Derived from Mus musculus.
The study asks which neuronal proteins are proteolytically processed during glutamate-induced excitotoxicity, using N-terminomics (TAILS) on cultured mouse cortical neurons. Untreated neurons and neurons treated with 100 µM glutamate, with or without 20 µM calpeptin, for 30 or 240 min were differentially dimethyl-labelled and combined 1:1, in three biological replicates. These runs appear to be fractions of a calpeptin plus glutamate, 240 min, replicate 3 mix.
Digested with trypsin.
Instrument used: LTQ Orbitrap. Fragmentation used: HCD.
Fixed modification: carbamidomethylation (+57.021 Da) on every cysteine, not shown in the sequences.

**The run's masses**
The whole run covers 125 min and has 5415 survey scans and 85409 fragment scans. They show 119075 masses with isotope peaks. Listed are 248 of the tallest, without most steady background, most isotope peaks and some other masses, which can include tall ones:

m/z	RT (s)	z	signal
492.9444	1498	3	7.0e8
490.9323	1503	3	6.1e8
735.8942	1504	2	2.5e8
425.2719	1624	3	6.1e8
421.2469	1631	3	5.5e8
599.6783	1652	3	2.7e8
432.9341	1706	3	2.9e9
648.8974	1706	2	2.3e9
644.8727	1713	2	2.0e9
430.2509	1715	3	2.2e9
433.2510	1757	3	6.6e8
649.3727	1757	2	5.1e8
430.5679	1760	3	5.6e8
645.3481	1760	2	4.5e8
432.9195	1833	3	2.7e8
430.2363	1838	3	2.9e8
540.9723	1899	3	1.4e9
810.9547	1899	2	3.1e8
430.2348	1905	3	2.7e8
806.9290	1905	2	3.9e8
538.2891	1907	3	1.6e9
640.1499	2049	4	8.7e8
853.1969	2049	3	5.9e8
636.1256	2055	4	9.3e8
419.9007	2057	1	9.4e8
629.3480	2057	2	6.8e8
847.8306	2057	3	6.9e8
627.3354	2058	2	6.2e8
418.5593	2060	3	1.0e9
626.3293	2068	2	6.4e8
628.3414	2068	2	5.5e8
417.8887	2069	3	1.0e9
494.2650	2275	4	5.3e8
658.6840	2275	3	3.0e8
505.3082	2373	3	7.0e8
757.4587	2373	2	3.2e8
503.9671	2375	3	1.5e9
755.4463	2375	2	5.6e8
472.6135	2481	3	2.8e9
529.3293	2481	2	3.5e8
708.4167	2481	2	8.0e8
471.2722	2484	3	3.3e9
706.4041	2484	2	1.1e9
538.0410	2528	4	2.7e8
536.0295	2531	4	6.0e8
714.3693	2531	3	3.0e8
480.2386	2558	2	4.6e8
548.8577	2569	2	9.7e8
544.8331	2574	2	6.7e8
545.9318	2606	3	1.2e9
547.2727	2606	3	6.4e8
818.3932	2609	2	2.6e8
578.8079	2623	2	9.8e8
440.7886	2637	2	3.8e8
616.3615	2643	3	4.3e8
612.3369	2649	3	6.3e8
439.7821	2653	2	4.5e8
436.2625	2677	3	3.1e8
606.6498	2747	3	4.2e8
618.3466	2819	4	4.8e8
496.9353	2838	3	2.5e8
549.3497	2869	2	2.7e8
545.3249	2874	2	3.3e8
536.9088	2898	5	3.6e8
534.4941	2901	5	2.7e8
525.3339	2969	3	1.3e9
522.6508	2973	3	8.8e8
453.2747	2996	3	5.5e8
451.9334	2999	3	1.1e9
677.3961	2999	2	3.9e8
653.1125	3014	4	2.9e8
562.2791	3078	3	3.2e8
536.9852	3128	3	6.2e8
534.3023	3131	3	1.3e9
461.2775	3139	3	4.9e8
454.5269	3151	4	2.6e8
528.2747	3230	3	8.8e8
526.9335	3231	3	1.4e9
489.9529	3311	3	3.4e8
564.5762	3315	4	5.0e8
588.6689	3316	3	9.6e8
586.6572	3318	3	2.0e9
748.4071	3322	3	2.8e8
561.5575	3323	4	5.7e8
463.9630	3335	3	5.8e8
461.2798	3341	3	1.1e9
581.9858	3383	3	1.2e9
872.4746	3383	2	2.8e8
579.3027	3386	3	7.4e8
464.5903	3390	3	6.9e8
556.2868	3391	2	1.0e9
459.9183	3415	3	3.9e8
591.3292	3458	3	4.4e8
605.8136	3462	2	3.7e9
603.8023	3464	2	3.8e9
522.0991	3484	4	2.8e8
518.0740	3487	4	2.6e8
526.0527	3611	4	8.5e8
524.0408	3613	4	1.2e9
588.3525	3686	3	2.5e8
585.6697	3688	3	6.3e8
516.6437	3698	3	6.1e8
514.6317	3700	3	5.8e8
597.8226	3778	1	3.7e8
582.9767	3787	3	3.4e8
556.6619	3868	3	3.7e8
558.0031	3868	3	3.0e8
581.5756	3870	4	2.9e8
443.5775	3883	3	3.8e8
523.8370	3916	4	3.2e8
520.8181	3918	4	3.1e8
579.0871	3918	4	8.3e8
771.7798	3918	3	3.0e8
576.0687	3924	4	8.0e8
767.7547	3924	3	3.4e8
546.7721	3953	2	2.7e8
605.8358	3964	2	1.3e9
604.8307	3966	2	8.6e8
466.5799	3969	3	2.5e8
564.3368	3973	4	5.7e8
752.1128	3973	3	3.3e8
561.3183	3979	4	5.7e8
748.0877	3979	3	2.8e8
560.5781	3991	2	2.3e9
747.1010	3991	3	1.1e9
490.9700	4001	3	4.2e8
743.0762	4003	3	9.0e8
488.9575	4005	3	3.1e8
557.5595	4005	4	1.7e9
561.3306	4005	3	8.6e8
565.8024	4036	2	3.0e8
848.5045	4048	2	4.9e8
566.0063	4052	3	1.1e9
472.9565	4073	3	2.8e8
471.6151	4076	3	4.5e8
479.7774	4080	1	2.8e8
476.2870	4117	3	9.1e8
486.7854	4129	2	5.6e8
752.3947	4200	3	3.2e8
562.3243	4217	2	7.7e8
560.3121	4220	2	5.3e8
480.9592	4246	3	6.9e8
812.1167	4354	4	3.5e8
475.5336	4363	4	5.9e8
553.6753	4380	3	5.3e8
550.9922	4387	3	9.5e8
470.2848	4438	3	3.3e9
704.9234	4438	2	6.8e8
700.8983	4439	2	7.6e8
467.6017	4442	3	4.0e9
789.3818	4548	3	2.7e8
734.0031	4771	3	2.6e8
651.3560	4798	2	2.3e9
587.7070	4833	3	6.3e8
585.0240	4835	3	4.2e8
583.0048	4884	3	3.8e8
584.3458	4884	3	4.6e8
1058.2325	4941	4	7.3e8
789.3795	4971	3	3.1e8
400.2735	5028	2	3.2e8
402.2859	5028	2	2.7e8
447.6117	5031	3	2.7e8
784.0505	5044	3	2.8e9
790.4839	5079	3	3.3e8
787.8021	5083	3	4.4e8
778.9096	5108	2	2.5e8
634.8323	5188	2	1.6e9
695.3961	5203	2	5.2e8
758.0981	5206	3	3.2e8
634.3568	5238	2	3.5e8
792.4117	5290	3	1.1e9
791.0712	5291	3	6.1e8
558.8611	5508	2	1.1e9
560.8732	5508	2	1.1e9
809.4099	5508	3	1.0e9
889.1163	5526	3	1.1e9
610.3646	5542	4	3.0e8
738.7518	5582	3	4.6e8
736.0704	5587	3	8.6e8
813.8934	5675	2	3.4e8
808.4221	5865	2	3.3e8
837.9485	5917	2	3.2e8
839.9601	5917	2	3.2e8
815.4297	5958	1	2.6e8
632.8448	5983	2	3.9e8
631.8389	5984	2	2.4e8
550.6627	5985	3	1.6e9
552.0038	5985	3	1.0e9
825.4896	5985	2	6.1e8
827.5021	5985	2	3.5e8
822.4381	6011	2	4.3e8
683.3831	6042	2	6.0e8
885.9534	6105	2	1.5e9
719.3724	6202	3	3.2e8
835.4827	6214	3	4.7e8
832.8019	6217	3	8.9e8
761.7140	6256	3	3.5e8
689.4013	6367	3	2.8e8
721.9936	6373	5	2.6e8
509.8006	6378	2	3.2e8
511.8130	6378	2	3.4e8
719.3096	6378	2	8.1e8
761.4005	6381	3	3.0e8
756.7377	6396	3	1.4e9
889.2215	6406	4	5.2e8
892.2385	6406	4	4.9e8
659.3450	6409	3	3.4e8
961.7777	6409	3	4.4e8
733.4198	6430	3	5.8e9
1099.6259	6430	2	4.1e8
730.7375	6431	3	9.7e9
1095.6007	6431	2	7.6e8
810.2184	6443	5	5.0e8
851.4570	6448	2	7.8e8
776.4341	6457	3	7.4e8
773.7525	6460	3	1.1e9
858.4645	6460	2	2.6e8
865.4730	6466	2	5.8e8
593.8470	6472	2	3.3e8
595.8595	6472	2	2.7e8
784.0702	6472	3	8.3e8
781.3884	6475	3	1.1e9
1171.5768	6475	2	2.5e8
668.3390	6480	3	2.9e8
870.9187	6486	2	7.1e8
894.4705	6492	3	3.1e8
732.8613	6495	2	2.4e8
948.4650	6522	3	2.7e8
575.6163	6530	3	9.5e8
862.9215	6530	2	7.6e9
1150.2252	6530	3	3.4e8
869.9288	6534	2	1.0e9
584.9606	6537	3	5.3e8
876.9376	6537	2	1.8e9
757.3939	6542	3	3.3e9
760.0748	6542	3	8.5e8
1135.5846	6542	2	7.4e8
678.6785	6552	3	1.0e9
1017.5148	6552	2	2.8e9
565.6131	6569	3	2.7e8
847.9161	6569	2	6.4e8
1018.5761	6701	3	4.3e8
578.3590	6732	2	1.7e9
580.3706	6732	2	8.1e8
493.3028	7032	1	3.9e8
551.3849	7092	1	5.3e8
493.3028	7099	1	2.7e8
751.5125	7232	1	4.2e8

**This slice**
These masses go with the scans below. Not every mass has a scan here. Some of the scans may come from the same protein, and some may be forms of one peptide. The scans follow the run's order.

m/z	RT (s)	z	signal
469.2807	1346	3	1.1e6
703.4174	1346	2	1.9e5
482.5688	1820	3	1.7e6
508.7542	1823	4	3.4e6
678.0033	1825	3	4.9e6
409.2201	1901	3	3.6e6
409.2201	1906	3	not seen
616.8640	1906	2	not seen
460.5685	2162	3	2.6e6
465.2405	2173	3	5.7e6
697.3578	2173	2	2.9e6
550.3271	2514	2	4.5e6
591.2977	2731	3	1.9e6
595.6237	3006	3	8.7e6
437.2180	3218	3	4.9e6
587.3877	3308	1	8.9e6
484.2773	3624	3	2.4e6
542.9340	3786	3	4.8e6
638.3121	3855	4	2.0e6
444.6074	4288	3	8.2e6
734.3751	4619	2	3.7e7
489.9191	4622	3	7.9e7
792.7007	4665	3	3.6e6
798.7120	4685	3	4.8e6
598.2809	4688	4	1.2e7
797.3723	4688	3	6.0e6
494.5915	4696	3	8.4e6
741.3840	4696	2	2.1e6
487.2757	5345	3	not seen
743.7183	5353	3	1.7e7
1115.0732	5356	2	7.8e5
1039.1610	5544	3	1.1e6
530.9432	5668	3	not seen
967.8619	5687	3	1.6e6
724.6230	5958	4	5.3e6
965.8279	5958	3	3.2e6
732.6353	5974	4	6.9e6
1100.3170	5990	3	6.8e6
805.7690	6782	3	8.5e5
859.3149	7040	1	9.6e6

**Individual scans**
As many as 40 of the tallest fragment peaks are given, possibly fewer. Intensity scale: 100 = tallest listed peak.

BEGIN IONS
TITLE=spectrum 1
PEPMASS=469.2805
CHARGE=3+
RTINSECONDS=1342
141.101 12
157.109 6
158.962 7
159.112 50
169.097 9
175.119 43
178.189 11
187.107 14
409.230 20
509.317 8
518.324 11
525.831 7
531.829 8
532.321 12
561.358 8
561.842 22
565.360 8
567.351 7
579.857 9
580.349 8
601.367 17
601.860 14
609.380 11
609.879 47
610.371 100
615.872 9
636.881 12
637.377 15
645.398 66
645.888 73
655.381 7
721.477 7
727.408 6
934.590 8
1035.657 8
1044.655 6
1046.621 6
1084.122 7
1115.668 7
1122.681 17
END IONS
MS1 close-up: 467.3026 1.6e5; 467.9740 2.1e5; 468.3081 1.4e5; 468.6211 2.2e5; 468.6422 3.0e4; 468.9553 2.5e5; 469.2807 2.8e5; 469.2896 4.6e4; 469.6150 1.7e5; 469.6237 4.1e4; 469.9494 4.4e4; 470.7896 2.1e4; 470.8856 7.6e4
Peptide candidates:
#1 (+28.03)-SAPSTGGVK(+28.03)K(+28.03)PHR	highly likely
Ions assigned:
y1 175.119
y3 409.230
y4 565.360
y5 721.477
y8 934.590
y9 1035.657
y9++ 518.324
y10 1122.681
y10++ 561.842
y11++ 610.371
y12++ 645.888
b2 187.107
y1-H2O 157.109
y9-H2O++ 509.317
y11-H2O++ 601.367
y11-NH3++ 601.860
y12-H2O++ 636.881
y12-NH3++ 637.377
b2-H2O 169.097
a2 159.112

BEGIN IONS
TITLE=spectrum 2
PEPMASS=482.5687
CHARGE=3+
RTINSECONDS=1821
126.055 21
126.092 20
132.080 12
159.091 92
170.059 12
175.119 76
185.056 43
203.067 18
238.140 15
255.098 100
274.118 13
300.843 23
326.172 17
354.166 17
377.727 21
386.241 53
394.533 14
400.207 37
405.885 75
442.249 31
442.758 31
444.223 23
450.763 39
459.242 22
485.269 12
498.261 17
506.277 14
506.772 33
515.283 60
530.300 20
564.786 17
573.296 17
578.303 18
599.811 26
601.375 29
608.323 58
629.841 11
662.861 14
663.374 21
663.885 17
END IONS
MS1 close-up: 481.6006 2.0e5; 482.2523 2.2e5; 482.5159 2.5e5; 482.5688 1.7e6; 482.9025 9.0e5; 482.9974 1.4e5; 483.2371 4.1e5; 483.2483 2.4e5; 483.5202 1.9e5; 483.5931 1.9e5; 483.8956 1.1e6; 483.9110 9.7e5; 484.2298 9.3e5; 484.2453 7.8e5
Peptide candidates:
#1 DDWEEK(+28.03)RHFR	highly likely
Ions assigned:
y1 175.119
y3 459.242
y5++ 386.241
y6++ 450.763
y7++ 515.283
y8++ 608.323
y8+++ 405.885
y5-NH3++ 377.727
y6-NH3++ 442.249
y7-H2O++ 506.277
y7-NH3++ 506.772
y8-NH3++ 599.811
a2 203.067
imm W 159.091

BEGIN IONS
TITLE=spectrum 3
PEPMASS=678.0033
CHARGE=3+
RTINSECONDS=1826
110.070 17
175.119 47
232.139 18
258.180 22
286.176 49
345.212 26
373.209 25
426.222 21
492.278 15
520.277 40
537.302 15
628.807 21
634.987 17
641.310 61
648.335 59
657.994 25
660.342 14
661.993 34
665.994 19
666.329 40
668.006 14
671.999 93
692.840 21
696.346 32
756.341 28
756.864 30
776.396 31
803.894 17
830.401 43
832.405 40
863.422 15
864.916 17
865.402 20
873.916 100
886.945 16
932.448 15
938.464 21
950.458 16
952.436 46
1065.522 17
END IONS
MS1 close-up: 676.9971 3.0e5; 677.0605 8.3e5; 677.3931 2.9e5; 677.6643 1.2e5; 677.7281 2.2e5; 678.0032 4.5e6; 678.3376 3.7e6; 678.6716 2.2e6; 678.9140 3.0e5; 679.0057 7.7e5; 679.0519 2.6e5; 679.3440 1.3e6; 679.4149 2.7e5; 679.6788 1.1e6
Peptide candidates: no confident match

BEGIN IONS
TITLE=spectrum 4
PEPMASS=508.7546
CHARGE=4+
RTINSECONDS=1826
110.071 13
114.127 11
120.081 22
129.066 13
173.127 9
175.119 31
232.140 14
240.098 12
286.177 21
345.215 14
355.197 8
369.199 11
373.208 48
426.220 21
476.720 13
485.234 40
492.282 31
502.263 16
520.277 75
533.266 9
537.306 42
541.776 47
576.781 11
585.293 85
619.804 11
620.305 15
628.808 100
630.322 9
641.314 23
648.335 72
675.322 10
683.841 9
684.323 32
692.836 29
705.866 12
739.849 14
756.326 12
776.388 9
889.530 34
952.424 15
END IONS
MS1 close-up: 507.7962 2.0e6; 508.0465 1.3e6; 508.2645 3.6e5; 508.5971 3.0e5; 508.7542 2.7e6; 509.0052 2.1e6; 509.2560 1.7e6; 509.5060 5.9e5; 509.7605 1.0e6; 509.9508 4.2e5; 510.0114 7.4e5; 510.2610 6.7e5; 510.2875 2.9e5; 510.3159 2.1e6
Peptide candidates:
#1 SK(+70.04)SFQQSSLGRDSQGHGR	more likely than not
Ions assigned:
y1 175.119
y2 232.140
y3 369.199
y4 426.220
y6 641.314
y9++ 485.234
y10++ 541.776
y11++ 585.293
y12++ 628.808
y13++ 692.836
b2 286.177
b3 373.208
b4 520.277
b5 648.335
b6 776.388
y9-NH3++ 476.720
y10-NH3++ 533.266
y11-NH3++ 576.781
y12-H2O++ 619.804
y13-NH3++ 684.323
b3-H2O 355.197
b4-H2O 502.263
b5-H2O 630.322
a3 345.215
a4 492.282
imm H 110.071
imm F 120.081
y12-H2O++ isotope 620.305

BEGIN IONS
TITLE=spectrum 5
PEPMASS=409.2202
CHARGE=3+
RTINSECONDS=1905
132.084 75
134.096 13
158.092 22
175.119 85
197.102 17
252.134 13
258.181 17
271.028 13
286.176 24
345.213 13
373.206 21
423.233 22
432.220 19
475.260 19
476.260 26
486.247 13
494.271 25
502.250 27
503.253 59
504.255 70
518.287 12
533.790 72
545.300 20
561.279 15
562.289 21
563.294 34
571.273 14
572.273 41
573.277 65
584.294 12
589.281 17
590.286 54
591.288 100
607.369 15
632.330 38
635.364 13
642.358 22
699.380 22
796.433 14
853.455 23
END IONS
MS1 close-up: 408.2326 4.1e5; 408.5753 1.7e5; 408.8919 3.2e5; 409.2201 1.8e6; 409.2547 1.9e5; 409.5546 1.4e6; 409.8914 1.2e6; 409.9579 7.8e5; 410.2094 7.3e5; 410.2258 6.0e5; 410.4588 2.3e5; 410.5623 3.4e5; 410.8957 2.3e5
Peptide candidates:
#1 (+28.03)-MGRGPGPLQER	highly likely
Ions assigned:
y1 175.119
y3 432.220
y4 545.300
y5 642.358
y6 699.380
y7 796.433
y8 853.455
y10++ 533.790
b3 373.206
b6 584.294
y1-NH3 158.092
a1 132.084
int PGP 252.134

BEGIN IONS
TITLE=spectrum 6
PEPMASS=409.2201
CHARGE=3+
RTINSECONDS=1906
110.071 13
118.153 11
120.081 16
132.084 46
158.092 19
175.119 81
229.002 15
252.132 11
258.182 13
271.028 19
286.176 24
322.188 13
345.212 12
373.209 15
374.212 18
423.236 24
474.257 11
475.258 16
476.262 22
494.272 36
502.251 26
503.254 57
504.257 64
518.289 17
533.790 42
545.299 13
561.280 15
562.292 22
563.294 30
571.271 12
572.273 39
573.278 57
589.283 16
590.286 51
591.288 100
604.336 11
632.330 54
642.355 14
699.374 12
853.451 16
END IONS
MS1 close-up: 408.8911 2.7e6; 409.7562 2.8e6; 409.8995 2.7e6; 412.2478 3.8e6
Same precursor as scan 5 and at about the same time. Shared peaks include scan 5's y1, y4, y5, y6, y8 and y10++.
Peptide candidates:
#1 (+28.03)-MGRGPGPLQER	highly likely
Ions assigned:
y1 175.119
y4 545.299
y5 642.355
y6 699.374
y8 853.451
y10++ 533.790
y1-NH3 158.092
a1 132.084
int PGP 252.132

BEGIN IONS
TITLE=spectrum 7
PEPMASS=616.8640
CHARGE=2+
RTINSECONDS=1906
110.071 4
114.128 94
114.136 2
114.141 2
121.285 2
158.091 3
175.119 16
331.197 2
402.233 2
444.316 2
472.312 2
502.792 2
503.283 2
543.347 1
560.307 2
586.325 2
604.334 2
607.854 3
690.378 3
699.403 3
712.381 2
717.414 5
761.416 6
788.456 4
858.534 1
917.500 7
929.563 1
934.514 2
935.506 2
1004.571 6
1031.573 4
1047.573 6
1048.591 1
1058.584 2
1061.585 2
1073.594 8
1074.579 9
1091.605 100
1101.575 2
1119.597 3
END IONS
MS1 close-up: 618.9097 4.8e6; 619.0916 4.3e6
Peptide candidates:
#1 (+28.03)-LSSK(+28.03)ATTLAER	highly likely
Ions assigned:
y1 175.119
y6 690.378
y7 761.416
y9 1004.571
y9++ 502.792
y10 1091.605
b4 472.312
b5 543.347
b8 858.534
b9 929.563
y1-NH3 158.091
y10-H2O 1073.594
y10-NH3 1074.579
a1 114.128
a4 444.316
prec-H2O++ 607.854
int SSK(+28.03) 331.197
int SSK(+28.03)A 402.233

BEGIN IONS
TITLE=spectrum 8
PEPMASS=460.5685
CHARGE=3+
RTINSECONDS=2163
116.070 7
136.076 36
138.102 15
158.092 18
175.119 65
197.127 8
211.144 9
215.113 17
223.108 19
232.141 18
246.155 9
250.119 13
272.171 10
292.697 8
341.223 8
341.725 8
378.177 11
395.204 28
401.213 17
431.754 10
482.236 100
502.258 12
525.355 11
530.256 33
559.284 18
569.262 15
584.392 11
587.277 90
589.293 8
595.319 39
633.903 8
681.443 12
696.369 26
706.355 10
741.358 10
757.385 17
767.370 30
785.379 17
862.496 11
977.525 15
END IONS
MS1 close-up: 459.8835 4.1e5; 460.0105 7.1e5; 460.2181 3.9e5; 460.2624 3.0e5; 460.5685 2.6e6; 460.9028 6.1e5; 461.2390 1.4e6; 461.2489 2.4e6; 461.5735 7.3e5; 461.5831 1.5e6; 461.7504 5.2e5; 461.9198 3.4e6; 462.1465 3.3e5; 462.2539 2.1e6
Peptide candidates:
#1 R(+14.02)TEEGPTLSYGR	more likely than not
#2 RTE(+14.02)EGPTLSYGR	less likely
Ions assigned for the first candidate:
y1 175.119
y2 232.141
y3 395.204
y4 482.236
y5 595.319
y6 696.369
b2 272.171
b3 401.213
b4 530.256
b5 587.277
b7 785.379
y1-NH3 158.092
y2-NH3 215.113
y3-NH3 378.177
b5-H2O 569.262
b7-H2O 767.370
a5 559.284
a7 757.385
imm Y 136.076

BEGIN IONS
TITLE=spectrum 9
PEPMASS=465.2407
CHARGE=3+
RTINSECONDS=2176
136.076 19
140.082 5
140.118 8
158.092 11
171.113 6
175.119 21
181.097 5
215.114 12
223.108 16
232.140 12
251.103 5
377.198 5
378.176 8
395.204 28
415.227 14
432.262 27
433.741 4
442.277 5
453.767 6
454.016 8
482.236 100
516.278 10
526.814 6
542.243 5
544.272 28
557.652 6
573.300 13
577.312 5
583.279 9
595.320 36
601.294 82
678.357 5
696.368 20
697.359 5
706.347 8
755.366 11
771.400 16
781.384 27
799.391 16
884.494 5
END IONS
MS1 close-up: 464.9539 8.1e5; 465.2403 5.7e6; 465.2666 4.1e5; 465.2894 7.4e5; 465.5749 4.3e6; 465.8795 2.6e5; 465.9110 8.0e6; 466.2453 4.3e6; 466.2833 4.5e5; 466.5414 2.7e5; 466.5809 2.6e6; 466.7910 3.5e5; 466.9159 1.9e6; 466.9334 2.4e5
Peptide candidates:
#1 R(+28.03)TEEGPTLSYGR	highly likely
Ions assigned:
y1 175.119
y2 232.140
y3 395.204
y4 482.236
y5 595.320
y6 696.368
b3 415.227
b4 544.272
b5 601.294
b7 799.391
y1-NH3 158.092
y2-NH3 215.114
y3-NH3 378.176
y5-H2O 577.312
y6-H2O 678.357
b5-H2O 583.279
b7-H2O 781.384
a4 516.278
a5 573.300
a7 771.400
prec++ 697.359
int SY-CO 223.108
int SY 251.103
imm Y 136.076

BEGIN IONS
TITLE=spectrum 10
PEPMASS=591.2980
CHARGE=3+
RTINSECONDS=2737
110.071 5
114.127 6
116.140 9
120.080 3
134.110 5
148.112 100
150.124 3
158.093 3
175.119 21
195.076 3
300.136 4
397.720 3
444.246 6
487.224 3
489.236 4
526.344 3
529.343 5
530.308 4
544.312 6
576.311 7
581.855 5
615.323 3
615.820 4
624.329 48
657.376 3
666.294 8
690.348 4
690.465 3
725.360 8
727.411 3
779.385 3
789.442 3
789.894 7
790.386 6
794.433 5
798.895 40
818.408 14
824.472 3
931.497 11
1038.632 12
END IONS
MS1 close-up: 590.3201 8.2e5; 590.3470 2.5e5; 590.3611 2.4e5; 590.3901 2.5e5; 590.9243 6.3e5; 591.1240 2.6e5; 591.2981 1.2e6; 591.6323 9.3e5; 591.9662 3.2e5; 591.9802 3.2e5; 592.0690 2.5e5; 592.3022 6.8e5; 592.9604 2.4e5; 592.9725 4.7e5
Peptide candidates:
#1 (+28.03)-FFSDCK(+28.03)IQNGTSGVR	highly likely
Ions assigned:
y1 175.119
y6 576.311
y7 690.348
y8 818.408
y9 931.497
y10++ 544.312
y11++ 624.329
y13++ 725.360
y14++ 798.895
y1-NH3 158.093
y11-H2O++ 615.323
y11-NH3++ 615.820
y14-H2O++ 789.894
b14-H2O++ 790.386
a1 148.112
imm F 120.080

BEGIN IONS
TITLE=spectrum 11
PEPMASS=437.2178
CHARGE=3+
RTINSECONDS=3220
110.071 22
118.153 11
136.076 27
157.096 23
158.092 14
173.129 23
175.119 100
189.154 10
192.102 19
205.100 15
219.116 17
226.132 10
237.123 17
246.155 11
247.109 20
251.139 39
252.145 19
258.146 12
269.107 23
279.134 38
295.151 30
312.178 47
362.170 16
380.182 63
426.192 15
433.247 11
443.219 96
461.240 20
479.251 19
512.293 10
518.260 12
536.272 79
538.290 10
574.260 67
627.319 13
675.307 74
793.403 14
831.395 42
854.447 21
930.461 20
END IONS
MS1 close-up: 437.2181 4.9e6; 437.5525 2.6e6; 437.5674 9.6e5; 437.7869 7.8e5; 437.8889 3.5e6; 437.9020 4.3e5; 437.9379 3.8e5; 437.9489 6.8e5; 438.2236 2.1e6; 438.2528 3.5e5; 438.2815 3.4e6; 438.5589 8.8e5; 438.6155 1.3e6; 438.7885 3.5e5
Peptide candidates:
#1 (+28.03)-SYTVGVTMMHR	highly likely
Ions assigned:
y1 175.119
y2 312.178
y3 443.219
y4 574.260
y5 675.307
y7 831.395
y8 930.461
b2 279.134
b3 380.182
b4 479.251
b5 536.272
y1-NH3 158.092
y2-NH3 295.151
y3-NH3 426.192
b3-H2O 362.170
b4-H2O 461.240
b5-H2O 518.260
a2 251.139
int VG 157.096
int TVG 258.146
int MH 269.107
imm H 110.071
imm Y 136.076

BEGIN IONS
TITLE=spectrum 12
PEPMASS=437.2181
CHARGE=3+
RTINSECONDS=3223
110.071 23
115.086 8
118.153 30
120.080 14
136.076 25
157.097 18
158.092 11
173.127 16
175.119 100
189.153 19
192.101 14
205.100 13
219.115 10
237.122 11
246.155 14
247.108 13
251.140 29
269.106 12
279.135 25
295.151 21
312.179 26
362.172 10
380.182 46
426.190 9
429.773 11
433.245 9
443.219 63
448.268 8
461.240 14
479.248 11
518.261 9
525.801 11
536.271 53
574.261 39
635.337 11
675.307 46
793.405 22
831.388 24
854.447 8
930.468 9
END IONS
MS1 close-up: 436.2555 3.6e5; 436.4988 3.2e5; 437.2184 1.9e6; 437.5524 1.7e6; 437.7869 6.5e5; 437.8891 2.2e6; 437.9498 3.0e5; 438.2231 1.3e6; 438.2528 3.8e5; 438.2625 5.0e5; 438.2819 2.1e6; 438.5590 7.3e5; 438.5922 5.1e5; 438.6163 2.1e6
Same precursor as scan 11 and at about the same time. Shared peaks include that scan's b5, y1, y2, y3, y4, y5, y7 and y8.
Peptide candidates:
#1 (+28.03)-SYTVGVTMMHR	highly likely
Ions assigned:
y1 175.119
y2 312.179
y3 443.219
y4 574.261
y5 675.307
y7 831.388
y8 930.468
b2 279.135
b3 380.182
b4 479.248
b5 536.271
b6 635.337
y1-NH3 158.092
y2-NH3 295.151
y3-NH3 426.190
b3-H2O 362.172
b4-H2O 461.240
b5-H2O 518.261
a2 251.140
int VG 157.097
int MH 269.106
imm H 110.071
imm Y 136.076

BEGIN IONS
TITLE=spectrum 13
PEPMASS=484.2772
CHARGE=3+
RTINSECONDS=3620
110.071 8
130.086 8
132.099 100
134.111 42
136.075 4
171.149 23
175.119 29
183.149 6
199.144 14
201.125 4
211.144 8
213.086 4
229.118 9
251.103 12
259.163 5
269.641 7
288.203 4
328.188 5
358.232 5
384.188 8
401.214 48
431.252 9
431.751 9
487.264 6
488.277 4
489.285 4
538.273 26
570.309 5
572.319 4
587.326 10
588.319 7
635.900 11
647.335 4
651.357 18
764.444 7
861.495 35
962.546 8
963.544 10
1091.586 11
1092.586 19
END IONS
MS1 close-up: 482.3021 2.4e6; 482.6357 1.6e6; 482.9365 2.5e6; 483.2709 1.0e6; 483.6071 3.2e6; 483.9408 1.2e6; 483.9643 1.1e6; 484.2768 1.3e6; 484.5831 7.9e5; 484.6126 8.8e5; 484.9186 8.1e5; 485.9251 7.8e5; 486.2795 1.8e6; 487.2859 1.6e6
Peptide candidates:
#1 (+32.06)-EVVETPLLHPER	highly likely
Ions assigned:
y1 175.119
y3 401.214
y4 538.273
y4++ 269.641
y5 651.357
y6 764.444
y7 861.495
y7++ 431.252
y8 962.546
y9 1091.586
b4 489.285
y3-NH3 384.188
b5-H2O 572.319
a1 134.111
int VV-CO 171.149
int PL-CO 183.149
int VV 199.144
int VE-CO 201.125
int PL 211.144
int VE 229.118
int VVE 328.188
imm H 110.071
y7++ isotope 431.751

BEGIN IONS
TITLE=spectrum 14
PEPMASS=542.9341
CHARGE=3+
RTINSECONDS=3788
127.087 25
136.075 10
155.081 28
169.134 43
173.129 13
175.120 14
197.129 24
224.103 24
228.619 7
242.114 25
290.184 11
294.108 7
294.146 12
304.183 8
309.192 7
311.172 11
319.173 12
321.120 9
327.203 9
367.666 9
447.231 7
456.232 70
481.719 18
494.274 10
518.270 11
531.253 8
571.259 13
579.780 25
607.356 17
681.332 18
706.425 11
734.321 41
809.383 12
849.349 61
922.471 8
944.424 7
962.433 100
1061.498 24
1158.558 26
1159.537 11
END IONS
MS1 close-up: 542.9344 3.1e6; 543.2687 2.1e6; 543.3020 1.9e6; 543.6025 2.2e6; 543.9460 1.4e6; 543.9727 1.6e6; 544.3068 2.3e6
Peptide candidates:
#1 GPSLNPVLDYDHGSR	almost certain
Ions assigned:
y1 175.120
y3 319.173
y4 456.232
y4++ 228.619
y5 571.259
y6 734.321
y6++ 367.666
y7 849.349
y8 962.433
y8++ 481.719
y9 1061.498
y9++ 531.253
y10 1158.558
y10++ 579.780
b2 155.081
b3 242.114
y8-H2O 944.424
b3-H2O 224.103
a2 127.087
int PV-CO 169.134
int PV 197.129
int NPV 311.172
imm Y 136.075

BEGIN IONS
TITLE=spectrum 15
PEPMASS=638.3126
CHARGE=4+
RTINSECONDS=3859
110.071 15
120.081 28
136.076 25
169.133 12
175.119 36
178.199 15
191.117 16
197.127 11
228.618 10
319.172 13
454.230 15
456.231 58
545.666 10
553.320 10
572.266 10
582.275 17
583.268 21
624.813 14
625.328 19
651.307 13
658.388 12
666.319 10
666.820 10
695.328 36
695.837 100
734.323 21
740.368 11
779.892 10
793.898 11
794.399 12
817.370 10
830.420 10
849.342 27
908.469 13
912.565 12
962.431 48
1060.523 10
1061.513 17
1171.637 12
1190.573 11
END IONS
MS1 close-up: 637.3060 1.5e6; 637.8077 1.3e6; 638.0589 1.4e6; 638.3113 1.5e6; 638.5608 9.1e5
Peptide candidates:
#1 (+32.06)-RDSFDDRGPSLNPVLDYDHGSR	about even
Ions assigned:
y1 175.119
y3 319.172
y4 456.231
y4++ 228.618
y6 734.323
y7 849.342
y8 962.431
imm H 110.071
imm F 120.081
imm Y 136.076

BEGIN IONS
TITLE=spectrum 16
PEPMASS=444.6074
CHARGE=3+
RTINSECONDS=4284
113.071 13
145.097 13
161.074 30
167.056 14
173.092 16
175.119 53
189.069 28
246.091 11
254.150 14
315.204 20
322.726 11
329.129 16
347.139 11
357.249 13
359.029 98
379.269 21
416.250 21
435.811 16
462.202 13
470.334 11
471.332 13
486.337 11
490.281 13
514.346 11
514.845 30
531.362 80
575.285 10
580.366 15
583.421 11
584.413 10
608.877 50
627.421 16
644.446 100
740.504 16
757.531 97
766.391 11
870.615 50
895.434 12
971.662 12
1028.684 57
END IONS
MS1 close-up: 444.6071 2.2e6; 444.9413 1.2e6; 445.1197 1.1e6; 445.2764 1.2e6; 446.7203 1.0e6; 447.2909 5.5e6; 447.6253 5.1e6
Peptide candidates:
#1 (+28.03)-EM(+15.99)K(+28.03)NLLSK(+28.03)LR	highly likely
Ions assigned:
y1 175.119
y4 531.362
y5 644.446
y5++ 322.726
y6 757.531
y6++ 379.269
b4 575.285
y5-NH3 627.421
y6-NH3 740.504
int LSK(+28.03) 357.249
int LLSK(+28.03) 470.334

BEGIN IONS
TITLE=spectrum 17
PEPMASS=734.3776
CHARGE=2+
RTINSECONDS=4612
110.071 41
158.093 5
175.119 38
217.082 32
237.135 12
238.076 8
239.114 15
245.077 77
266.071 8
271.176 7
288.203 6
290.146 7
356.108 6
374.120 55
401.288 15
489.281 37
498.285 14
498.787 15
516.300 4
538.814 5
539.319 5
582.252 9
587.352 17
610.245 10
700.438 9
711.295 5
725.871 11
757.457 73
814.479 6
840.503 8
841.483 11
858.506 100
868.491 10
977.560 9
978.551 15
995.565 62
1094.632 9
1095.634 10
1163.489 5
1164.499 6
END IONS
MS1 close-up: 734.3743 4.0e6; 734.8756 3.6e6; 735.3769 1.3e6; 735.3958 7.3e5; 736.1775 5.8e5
Peptide candidates:
#1 DEEVHTGLGELLR	almost certain
Ions assigned:
y1 175.119
y2 288.203
y3 401.288
y5 587.352
y6 700.438
y7 757.457
y8 858.506
y9 995.565
y9++ 498.285
y10 1094.632
b2 245.077
b3 374.120
b5 610.245
b6 711.295
y1-NH3 158.093
y2-NH3 271.176
y8-NH3 841.483
y9-H2O 977.560
y9-H2O++ 489.281
y10-H2O++ 538.814
b3-H2O 356.108
a2 217.082
a5 582.252
int VH 237.135
int HT 239.114
imm H 110.071
y9++ isotope 498.787
y10-H2O++ isotope 539.319
y10 isotope 1095.634

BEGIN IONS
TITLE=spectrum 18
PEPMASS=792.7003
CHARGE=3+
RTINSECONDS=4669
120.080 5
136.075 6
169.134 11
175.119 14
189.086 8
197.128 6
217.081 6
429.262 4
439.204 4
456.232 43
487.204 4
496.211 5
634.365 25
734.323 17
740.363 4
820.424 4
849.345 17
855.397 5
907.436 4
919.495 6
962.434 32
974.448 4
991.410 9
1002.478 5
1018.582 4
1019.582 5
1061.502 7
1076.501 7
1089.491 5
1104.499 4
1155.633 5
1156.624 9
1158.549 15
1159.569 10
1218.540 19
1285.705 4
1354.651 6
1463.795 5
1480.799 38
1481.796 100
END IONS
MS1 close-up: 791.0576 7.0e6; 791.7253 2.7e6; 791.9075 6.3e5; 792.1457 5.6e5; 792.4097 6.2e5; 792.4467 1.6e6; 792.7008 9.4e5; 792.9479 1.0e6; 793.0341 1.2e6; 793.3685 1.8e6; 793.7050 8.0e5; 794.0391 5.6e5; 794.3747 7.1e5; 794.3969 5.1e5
Peptide candidates: no reliable match

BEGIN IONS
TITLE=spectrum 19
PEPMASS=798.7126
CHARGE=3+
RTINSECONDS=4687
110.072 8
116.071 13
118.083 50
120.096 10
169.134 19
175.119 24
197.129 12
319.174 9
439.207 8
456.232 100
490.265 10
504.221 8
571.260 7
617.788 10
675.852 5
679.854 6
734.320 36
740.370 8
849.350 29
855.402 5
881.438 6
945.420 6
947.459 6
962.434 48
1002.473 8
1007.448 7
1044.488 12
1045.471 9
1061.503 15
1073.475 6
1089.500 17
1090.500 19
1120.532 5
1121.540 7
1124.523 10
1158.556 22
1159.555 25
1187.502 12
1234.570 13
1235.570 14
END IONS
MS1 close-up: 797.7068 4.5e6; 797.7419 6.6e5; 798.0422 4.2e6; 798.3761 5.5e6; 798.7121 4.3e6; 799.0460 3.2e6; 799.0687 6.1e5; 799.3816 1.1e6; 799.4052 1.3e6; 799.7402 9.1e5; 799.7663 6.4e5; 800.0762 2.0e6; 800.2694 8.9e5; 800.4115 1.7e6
Peptide candidates:
#1 (+32.06)-DSFDDRGPSLNPVLDYDHGSR	about even
Ions assigned:
y1 175.119
y3 319.174
y4 456.232
y5 571.260
y6 734.320
y7 849.350
y8 962.434
y9 1061.503
y10 1158.556
y4-NH3 439.207
a1 120.096
int PV-CO 169.134
int PV 197.129
imm H 110.072
y10 isotope 1159.555

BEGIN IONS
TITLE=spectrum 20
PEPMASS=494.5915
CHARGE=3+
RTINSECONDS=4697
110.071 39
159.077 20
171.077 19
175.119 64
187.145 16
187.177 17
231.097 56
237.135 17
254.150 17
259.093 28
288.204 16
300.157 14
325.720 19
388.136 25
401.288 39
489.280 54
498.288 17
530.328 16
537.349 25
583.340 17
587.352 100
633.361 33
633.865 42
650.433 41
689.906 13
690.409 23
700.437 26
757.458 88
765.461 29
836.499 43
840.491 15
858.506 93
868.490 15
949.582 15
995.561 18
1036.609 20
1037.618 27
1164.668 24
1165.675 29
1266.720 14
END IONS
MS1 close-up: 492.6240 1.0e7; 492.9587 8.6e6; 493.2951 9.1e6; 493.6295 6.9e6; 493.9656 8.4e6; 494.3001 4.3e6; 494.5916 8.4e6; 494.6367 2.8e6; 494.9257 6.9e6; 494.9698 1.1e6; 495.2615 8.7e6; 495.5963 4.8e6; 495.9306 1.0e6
Peptide candidates: no peptide assigned

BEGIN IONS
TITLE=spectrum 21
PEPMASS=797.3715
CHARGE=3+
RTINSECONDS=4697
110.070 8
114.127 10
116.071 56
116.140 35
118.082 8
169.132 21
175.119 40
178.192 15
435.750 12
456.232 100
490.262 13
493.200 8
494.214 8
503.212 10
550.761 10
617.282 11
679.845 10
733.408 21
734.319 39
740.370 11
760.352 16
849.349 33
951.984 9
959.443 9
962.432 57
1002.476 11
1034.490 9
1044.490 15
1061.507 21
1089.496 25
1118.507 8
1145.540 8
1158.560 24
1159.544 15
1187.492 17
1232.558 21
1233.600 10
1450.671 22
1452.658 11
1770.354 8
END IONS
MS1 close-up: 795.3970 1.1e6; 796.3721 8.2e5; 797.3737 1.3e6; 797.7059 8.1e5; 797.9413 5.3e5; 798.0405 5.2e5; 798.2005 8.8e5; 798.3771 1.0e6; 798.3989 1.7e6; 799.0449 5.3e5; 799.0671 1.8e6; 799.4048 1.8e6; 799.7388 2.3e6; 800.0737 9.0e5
Peptide candidates: unidentified

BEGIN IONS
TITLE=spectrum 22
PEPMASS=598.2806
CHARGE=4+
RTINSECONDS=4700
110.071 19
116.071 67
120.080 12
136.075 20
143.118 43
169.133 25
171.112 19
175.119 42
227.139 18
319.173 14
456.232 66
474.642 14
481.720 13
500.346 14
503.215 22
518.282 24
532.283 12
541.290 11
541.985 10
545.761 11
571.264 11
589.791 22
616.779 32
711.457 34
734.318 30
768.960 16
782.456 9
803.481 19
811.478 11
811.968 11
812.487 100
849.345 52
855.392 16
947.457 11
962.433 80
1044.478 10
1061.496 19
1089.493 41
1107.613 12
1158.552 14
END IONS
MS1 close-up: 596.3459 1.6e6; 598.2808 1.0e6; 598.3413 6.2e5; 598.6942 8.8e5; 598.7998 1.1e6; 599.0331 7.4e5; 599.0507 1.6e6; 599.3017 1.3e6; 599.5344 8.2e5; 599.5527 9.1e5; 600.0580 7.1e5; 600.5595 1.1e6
Relative to scan 14, this peptide measures about 763.31 Da heavier. The peaks in common include scan 14's y4, y5, y6, y7, y8, y8++, y9 and y10.
Peptide candidates:
#1 (+28.03)-DSFDDRGPSLNPVLDYDHGSR	highly likely
Ions assigned:
y1 175.119
y3 319.173
y4 456.232
y5 571.264
y6 734.318
y7 849.345
y8 962.433
y8++ 481.720
y9 1061.496
y10 1158.552
b9++ 503.215
b11++ 616.779
y9-NH3 1044.478
a1 116.071
imm H 110.071
imm F 120.080
imm Y 136.075

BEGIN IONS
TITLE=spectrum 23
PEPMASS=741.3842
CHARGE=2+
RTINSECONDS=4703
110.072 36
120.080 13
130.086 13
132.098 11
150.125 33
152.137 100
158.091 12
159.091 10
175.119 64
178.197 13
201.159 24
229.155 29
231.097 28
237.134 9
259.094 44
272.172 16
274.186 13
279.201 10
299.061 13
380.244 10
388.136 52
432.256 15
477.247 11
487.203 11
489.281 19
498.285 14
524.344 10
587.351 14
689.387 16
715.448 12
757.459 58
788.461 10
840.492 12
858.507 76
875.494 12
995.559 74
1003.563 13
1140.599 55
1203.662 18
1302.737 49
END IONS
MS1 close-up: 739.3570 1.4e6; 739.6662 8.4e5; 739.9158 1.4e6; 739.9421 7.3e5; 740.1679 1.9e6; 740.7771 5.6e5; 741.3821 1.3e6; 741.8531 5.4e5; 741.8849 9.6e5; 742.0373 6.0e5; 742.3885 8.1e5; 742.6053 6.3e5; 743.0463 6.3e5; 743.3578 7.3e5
Peptide candidates: no reliable match

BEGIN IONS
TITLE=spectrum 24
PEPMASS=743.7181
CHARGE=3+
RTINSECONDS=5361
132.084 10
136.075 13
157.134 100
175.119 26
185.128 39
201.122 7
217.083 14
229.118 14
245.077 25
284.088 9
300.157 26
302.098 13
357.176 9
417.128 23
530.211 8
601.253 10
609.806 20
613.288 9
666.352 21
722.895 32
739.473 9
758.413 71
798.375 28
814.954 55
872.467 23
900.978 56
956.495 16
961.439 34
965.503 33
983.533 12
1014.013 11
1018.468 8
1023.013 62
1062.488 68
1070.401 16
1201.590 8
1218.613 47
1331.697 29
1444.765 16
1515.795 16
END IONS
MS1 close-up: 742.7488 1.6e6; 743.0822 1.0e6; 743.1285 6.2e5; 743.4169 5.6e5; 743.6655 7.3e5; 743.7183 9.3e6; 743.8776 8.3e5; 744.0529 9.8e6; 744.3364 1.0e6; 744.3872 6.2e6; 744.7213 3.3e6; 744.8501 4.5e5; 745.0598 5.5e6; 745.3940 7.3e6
Peptide candidates:
#1 ALDEGDIALLK(+28.03)TYGQSTYSR	highly likely
Ions assigned:
y1 175.119
y7 798.375
y8 961.439
y9 1062.488
y10 1218.613
y10++ 609.806
y11 1331.697
y11++ 666.352
y12++ 722.895
y13++ 758.413
y14++ 814.954
y15++ 872.467
y16++ 900.978
y17++ 965.503
y18++ 1023.013
b2 185.128
b3 300.157
b6 601.253
y10-NH3 1201.590
y17-H2O++ 956.495
y18-H2O++ 1014.013
a2 157.134
int LD-CO 201.122
int DE-CO 217.083
int LD 229.118
int DE 245.077
int DEG-H2O 284.088
int DEG 302.098
int GDIA 357.176
int DEGD 417.128
imm Y 136.075

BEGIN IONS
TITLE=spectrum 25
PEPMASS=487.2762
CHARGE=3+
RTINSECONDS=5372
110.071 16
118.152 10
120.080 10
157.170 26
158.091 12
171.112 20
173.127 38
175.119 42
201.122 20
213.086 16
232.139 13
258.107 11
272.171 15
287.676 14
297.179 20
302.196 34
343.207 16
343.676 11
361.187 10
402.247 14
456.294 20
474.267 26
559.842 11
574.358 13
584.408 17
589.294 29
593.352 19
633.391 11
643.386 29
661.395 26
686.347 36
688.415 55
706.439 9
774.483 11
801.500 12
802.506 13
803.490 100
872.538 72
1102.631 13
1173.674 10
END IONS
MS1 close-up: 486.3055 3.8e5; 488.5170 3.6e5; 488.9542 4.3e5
Peptide candidates:
#1 (+28.03)-K(+28.03)IEFSLPDLEGR	highly likely
Ions assigned:
y1 175.119
y2 232.139
y3 361.187
y4 474.267
y5 589.294
y6 686.347
y6++ 343.676
b4 574.358
b5 661.395
b6 774.483
y1-NH3 158.091
b5-H2O 643.386
a1 157.170
imm F 120.080

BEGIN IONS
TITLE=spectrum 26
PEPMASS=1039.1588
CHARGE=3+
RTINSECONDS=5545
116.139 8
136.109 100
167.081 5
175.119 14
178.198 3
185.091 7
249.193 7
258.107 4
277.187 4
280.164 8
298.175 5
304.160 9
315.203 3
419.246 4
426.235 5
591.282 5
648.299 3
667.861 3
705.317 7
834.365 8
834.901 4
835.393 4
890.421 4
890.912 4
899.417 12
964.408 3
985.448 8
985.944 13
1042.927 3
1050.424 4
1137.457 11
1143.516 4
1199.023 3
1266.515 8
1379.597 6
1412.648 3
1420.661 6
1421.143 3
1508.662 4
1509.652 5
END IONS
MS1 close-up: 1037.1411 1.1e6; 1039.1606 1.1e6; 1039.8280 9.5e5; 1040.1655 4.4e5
Peptide candidates:
#1 (+32.06)-MLPSLQESLDGDEK(+32.06)ELESSEEGGSAEER	highly likely
Ions assigned:
y1 175.119
y2 304.160
y5 591.282
y6 648.299
y7 705.317
y8 834.365
y10 1050.424
y11 1137.457
y12 1266.515
y13 1379.597
y14 1508.662
y15++ 834.901
y16++ 899.417
y18++ 985.448
b2 277.187
y16-H2O++ 890.421
y16-NH3++ 890.912
y22-NH3++ 1199.023
a1 136.109
a2 249.193
int PS-H2O 167.081
int PS 185.091
int QE 258.107
int LPS-H2O 280.164
int LPS 298.175
int EK(+32.06)E 419.246
int PSLQ 426.235
y18++ isotope 985.944

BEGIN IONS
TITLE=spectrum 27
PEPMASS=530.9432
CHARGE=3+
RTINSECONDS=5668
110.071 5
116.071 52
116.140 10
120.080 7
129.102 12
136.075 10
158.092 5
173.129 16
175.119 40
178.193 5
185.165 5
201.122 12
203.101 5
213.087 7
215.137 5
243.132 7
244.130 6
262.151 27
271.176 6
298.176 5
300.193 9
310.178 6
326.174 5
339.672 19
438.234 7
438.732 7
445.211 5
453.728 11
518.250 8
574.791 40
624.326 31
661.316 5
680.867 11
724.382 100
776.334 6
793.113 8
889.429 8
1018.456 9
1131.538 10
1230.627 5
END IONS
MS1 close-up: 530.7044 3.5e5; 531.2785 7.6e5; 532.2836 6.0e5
Peptide candidates:
#1 (+28.03)-DSIVLELDREMSR	highly likely
Ions assigned:
y1 175.119
y2 262.151
y5++ 339.672
y7++ 453.728
y8++ 518.250
y9++ 574.791
y10++ 624.326
y11++ 680.867
y12++ 724.382
y1-NH3 158.092
y5-NH3 661.316
y6-NH3 776.334
y7-NH3 889.429
y7-NH3++ 445.211
y8-NH3 1018.456
y9-NH3 1131.538
y10-NH3 1230.627
b2-H2O 213.087
b3-H2O 326.174
a1 116.071
a2 203.101
int SI-CO 173.129
int SI 201.122
int LE-CO 215.137
int LE 243.132
int SIV 300.193

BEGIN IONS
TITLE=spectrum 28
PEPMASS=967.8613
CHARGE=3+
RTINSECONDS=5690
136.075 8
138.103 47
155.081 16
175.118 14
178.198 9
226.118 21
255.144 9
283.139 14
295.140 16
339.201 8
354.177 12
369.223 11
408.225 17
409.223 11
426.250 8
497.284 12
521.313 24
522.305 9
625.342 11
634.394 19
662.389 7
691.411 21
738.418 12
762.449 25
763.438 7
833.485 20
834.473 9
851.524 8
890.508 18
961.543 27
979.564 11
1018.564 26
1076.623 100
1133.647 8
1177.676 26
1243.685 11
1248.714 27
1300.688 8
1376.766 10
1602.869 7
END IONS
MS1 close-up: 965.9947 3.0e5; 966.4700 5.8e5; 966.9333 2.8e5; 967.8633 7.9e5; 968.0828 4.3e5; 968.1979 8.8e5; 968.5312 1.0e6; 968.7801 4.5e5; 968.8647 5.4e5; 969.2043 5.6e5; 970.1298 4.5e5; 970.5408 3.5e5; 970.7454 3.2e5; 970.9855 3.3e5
Peptide candidates:
#1 (+28.03)-HELLLGAAGAGPGAGPQQATPGALLQAGPPR	highly likely
Ions assigned:
y1 175.118
y3 369.223
y4 426.250
y5 497.284
y6 625.342
y7 738.418
y8 851.524
y10 979.564
y11 1076.623
y12 1177.676
y13 1248.714
y14 1376.766
b2 295.140
b3 408.225
b4 521.313
b5 634.394
b6 691.411
b7 762.449
b8 833.485
b9 890.508
b10 961.543
b11 1018.564
b14 1243.685
b15 1300.688
y2-NH3 255.144
y4-NH3 409.223
y8-NH3 834.473
a1 138.103
int GP 155.081
int PQ 226.118
int GPQ 283.139
int PGAL 339.201
int PQQ 354.177

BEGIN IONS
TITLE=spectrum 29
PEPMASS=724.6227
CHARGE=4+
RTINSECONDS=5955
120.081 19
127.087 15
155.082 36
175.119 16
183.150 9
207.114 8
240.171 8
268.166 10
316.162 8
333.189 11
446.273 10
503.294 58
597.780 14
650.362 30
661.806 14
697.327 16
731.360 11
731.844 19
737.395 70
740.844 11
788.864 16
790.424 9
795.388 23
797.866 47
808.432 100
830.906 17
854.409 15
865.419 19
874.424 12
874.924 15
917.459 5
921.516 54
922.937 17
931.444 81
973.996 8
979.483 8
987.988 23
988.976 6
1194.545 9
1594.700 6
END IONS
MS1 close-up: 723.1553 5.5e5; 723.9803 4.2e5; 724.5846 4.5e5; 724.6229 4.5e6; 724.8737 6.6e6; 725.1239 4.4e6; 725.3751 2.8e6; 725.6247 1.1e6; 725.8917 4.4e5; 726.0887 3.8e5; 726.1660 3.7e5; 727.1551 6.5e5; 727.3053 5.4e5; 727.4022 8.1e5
Peptide candidates:
#1 GPLPLSSQHRGDTDQASNILASFGLSAR	almost certain
Ions assigned:
y1 175.119
y3 333.189
y4 446.273
y5 503.294
y6 650.362
y7 737.395
y8 808.432
y9 921.516
b2 155.082
b3 268.166
b14++ 731.360
b15++ 795.388
b16++ 830.906
b17++ 874.424
b18++ 931.444
b19++ 987.988
y3-NH3 316.162
y8-H2O 790.424
y17-NH3++ 874.924
b17-H2O++ 865.419
b18-NH3++ 922.937
a2 127.087
a3 240.171
imm F 120.081

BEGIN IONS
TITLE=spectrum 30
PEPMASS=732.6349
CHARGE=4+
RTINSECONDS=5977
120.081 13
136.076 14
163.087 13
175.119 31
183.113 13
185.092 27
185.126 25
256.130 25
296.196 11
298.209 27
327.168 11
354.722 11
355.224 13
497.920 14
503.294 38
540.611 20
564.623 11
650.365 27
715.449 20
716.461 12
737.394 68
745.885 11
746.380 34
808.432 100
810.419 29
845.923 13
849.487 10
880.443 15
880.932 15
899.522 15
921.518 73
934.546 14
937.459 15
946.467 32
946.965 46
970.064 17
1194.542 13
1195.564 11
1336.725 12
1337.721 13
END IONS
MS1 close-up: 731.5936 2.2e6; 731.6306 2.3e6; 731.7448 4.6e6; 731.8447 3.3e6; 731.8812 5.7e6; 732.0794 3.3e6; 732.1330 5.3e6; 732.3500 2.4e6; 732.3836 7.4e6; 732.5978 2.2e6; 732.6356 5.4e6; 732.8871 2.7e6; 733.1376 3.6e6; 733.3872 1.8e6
Peptide candidates:
#1 (+32.06)-GPLPLSSQHRGDTDQASNILASFGLSAR	about even
Ions assigned:
y1 175.119
y5 503.294
y6 650.365
y7 737.394
y8 808.432
y9 921.518
imm F 120.081

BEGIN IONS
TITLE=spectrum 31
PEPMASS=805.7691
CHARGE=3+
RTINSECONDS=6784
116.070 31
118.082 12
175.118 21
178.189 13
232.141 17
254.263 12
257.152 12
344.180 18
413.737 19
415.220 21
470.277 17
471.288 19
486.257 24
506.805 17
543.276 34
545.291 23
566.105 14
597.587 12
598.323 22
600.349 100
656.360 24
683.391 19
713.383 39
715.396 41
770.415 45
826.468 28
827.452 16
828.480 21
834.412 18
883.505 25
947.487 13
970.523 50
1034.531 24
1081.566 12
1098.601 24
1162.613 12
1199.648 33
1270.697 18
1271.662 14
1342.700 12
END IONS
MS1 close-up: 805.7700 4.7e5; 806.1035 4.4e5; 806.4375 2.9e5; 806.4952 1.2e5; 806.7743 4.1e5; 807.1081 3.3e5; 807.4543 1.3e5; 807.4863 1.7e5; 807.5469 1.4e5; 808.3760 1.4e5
Peptide candidates:
#1 (+28.03)-DLSAAGIGLLAAATQSLSM(+15.99)PASLGR	highly likely
Ions assigned:
y1 175.118
y2 232.141
y6 600.349
y8 834.412
y9 947.487
y10 1034.531
b2 257.152
b3 344.180
b4 415.220
b5 486.257
b6 543.276
b7 656.360
b8 713.383
b9 826.468
y8-CH4SO 770.415
y9-CH4SO 883.505
a1 116.070

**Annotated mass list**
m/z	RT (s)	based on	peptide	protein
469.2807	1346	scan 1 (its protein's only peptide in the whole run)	(+28.03)-SAPSTGGVK(+28.03)K(+28.03)PHR	H3-3a (or a close relative) (rests on one peptide)
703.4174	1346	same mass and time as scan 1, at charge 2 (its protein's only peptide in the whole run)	(+28.03)-SAPSTGGVK(+28.03)K(+28.03)PHR	H3-3a (or a close relative) (rests on one peptide)
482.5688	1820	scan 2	DDWEEK(+28.03)RHFR	Matr3
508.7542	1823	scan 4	SK(+70.04)SFQQSSLGRDSQGHGR (uncertain)	Matr3, if the peptide is right
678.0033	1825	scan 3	unlabelled	-
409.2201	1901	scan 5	(+28.03)-MGRGPGPLQER	Matr3
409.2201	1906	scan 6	(+28.03)-MGRGPGPLQER	Matr3
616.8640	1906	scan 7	(+28.03)-LSSK(+28.03)ATTLAER	Serpinh1
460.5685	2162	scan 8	R(+14.02)TEEGPTLSYGR (site uncertain)	Matr3
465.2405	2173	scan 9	R(+28.03)TEEGPTLSYGR	Matr3
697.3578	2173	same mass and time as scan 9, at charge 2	R(+28.03)TEEGPTLSYGR	Matr3
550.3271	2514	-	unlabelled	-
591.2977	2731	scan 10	(+28.03)-FFSDCK(+28.03)IQNGTSGVR	Hnrnph2
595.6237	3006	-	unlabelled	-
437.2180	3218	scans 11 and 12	(+28.03)-SYTVGVTMMHR	Serpinh1
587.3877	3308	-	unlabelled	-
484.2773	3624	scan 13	(+32.06)-EVVETPLLHPER	Psmc2
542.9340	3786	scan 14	GPSLNPVLDYDHGSR	Matr3
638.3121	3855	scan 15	(+32.06)-RDSFDDRGPSLNPVLDYDHGSR (only a guess)	Matr3, if the peptide is right
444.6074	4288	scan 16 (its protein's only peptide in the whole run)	(+28.03)-EM(+15.99)K(+28.03)NLLSK(+28.03)LR	Rgs7bp (rests on one peptide)
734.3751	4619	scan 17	DEEVHTGLGELLR	Serpinh1
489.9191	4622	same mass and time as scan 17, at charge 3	DEEVHTGLGELLR	Serpinh1
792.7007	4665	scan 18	unlabelled	-
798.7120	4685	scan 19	(+32.06)-DSFDDRGPSLNPVLDYDHGSR (only a guess)	Matr3, if the peptide is right
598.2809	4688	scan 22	(+28.03)-DSFDDRGPSLNPVLDYDHGSR	Matr3
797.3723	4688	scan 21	unlabelled	-
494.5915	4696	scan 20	unlabelled	-
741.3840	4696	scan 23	unlabelled	-
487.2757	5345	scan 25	(+28.03)-K(+28.03)IEFSLPDLEGR	Psmc2
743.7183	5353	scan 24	ALDEGDIALLK(+28.03)TYGQSTYSR	Psmc2
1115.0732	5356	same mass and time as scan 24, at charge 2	ALDEGDIALLK(+28.03)TYGQSTYSR	Psmc2
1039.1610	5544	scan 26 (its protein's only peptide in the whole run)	(+32.06)-MLPSLQESLDGDEK(+32.06)ELESSEEGGSAEER	Protein Njmu-R1 (Q9CYI0) (rests on one peptide)
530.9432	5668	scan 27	(+28.03)-DSIVLELDREMSR	Cope
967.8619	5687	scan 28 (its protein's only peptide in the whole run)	(+28.03)-HELLLGAAGAGPGAGPQQATPGALLQAGPPR	Snrnp40 (rests on one peptide)
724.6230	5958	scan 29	GPLPLSSQHRGDTDQASNILASFGLSAR	Matr3
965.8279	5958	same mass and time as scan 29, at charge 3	GPLPLSSQHRGDTDQASNILASFGLSAR	Matr3
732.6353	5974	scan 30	(+32.06)-GPLPLSSQHRGDTDQASNILASFGLSAR (only a guess)	Matr3, if the peptide is right
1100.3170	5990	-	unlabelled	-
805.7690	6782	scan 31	(+28.03)-DLSAAGIGLLAAATQSLSM(+15.99)PASLGR	Matr3
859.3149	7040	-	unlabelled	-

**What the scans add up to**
- Scans 2, 5, 6, 8, 9, 14, 22, 29 and 31: 7 peptides of Matrin-3 (Matr3, Q8K310). These scans cover residues 20-44, 93-120, 149-160, 176-185, 187-207 and 253-263 of its 846 residues. Scans 4, 15, 19 and 30 may belong here too.
- Scans 7, 11, 12 and 17: 3 peptides of Serpin H1 (Serpinh1, P19324). These scans cover residues 35-45, 103-115 and 228-238 of its 417 residues.
- Scans 13, 24 and 25: 3 peptides of 26S proteasome regulatory subunit 7 (Psmc2, P46471). These scans cover residues 24-43, 189-200 and 340-351 of its 433 residues.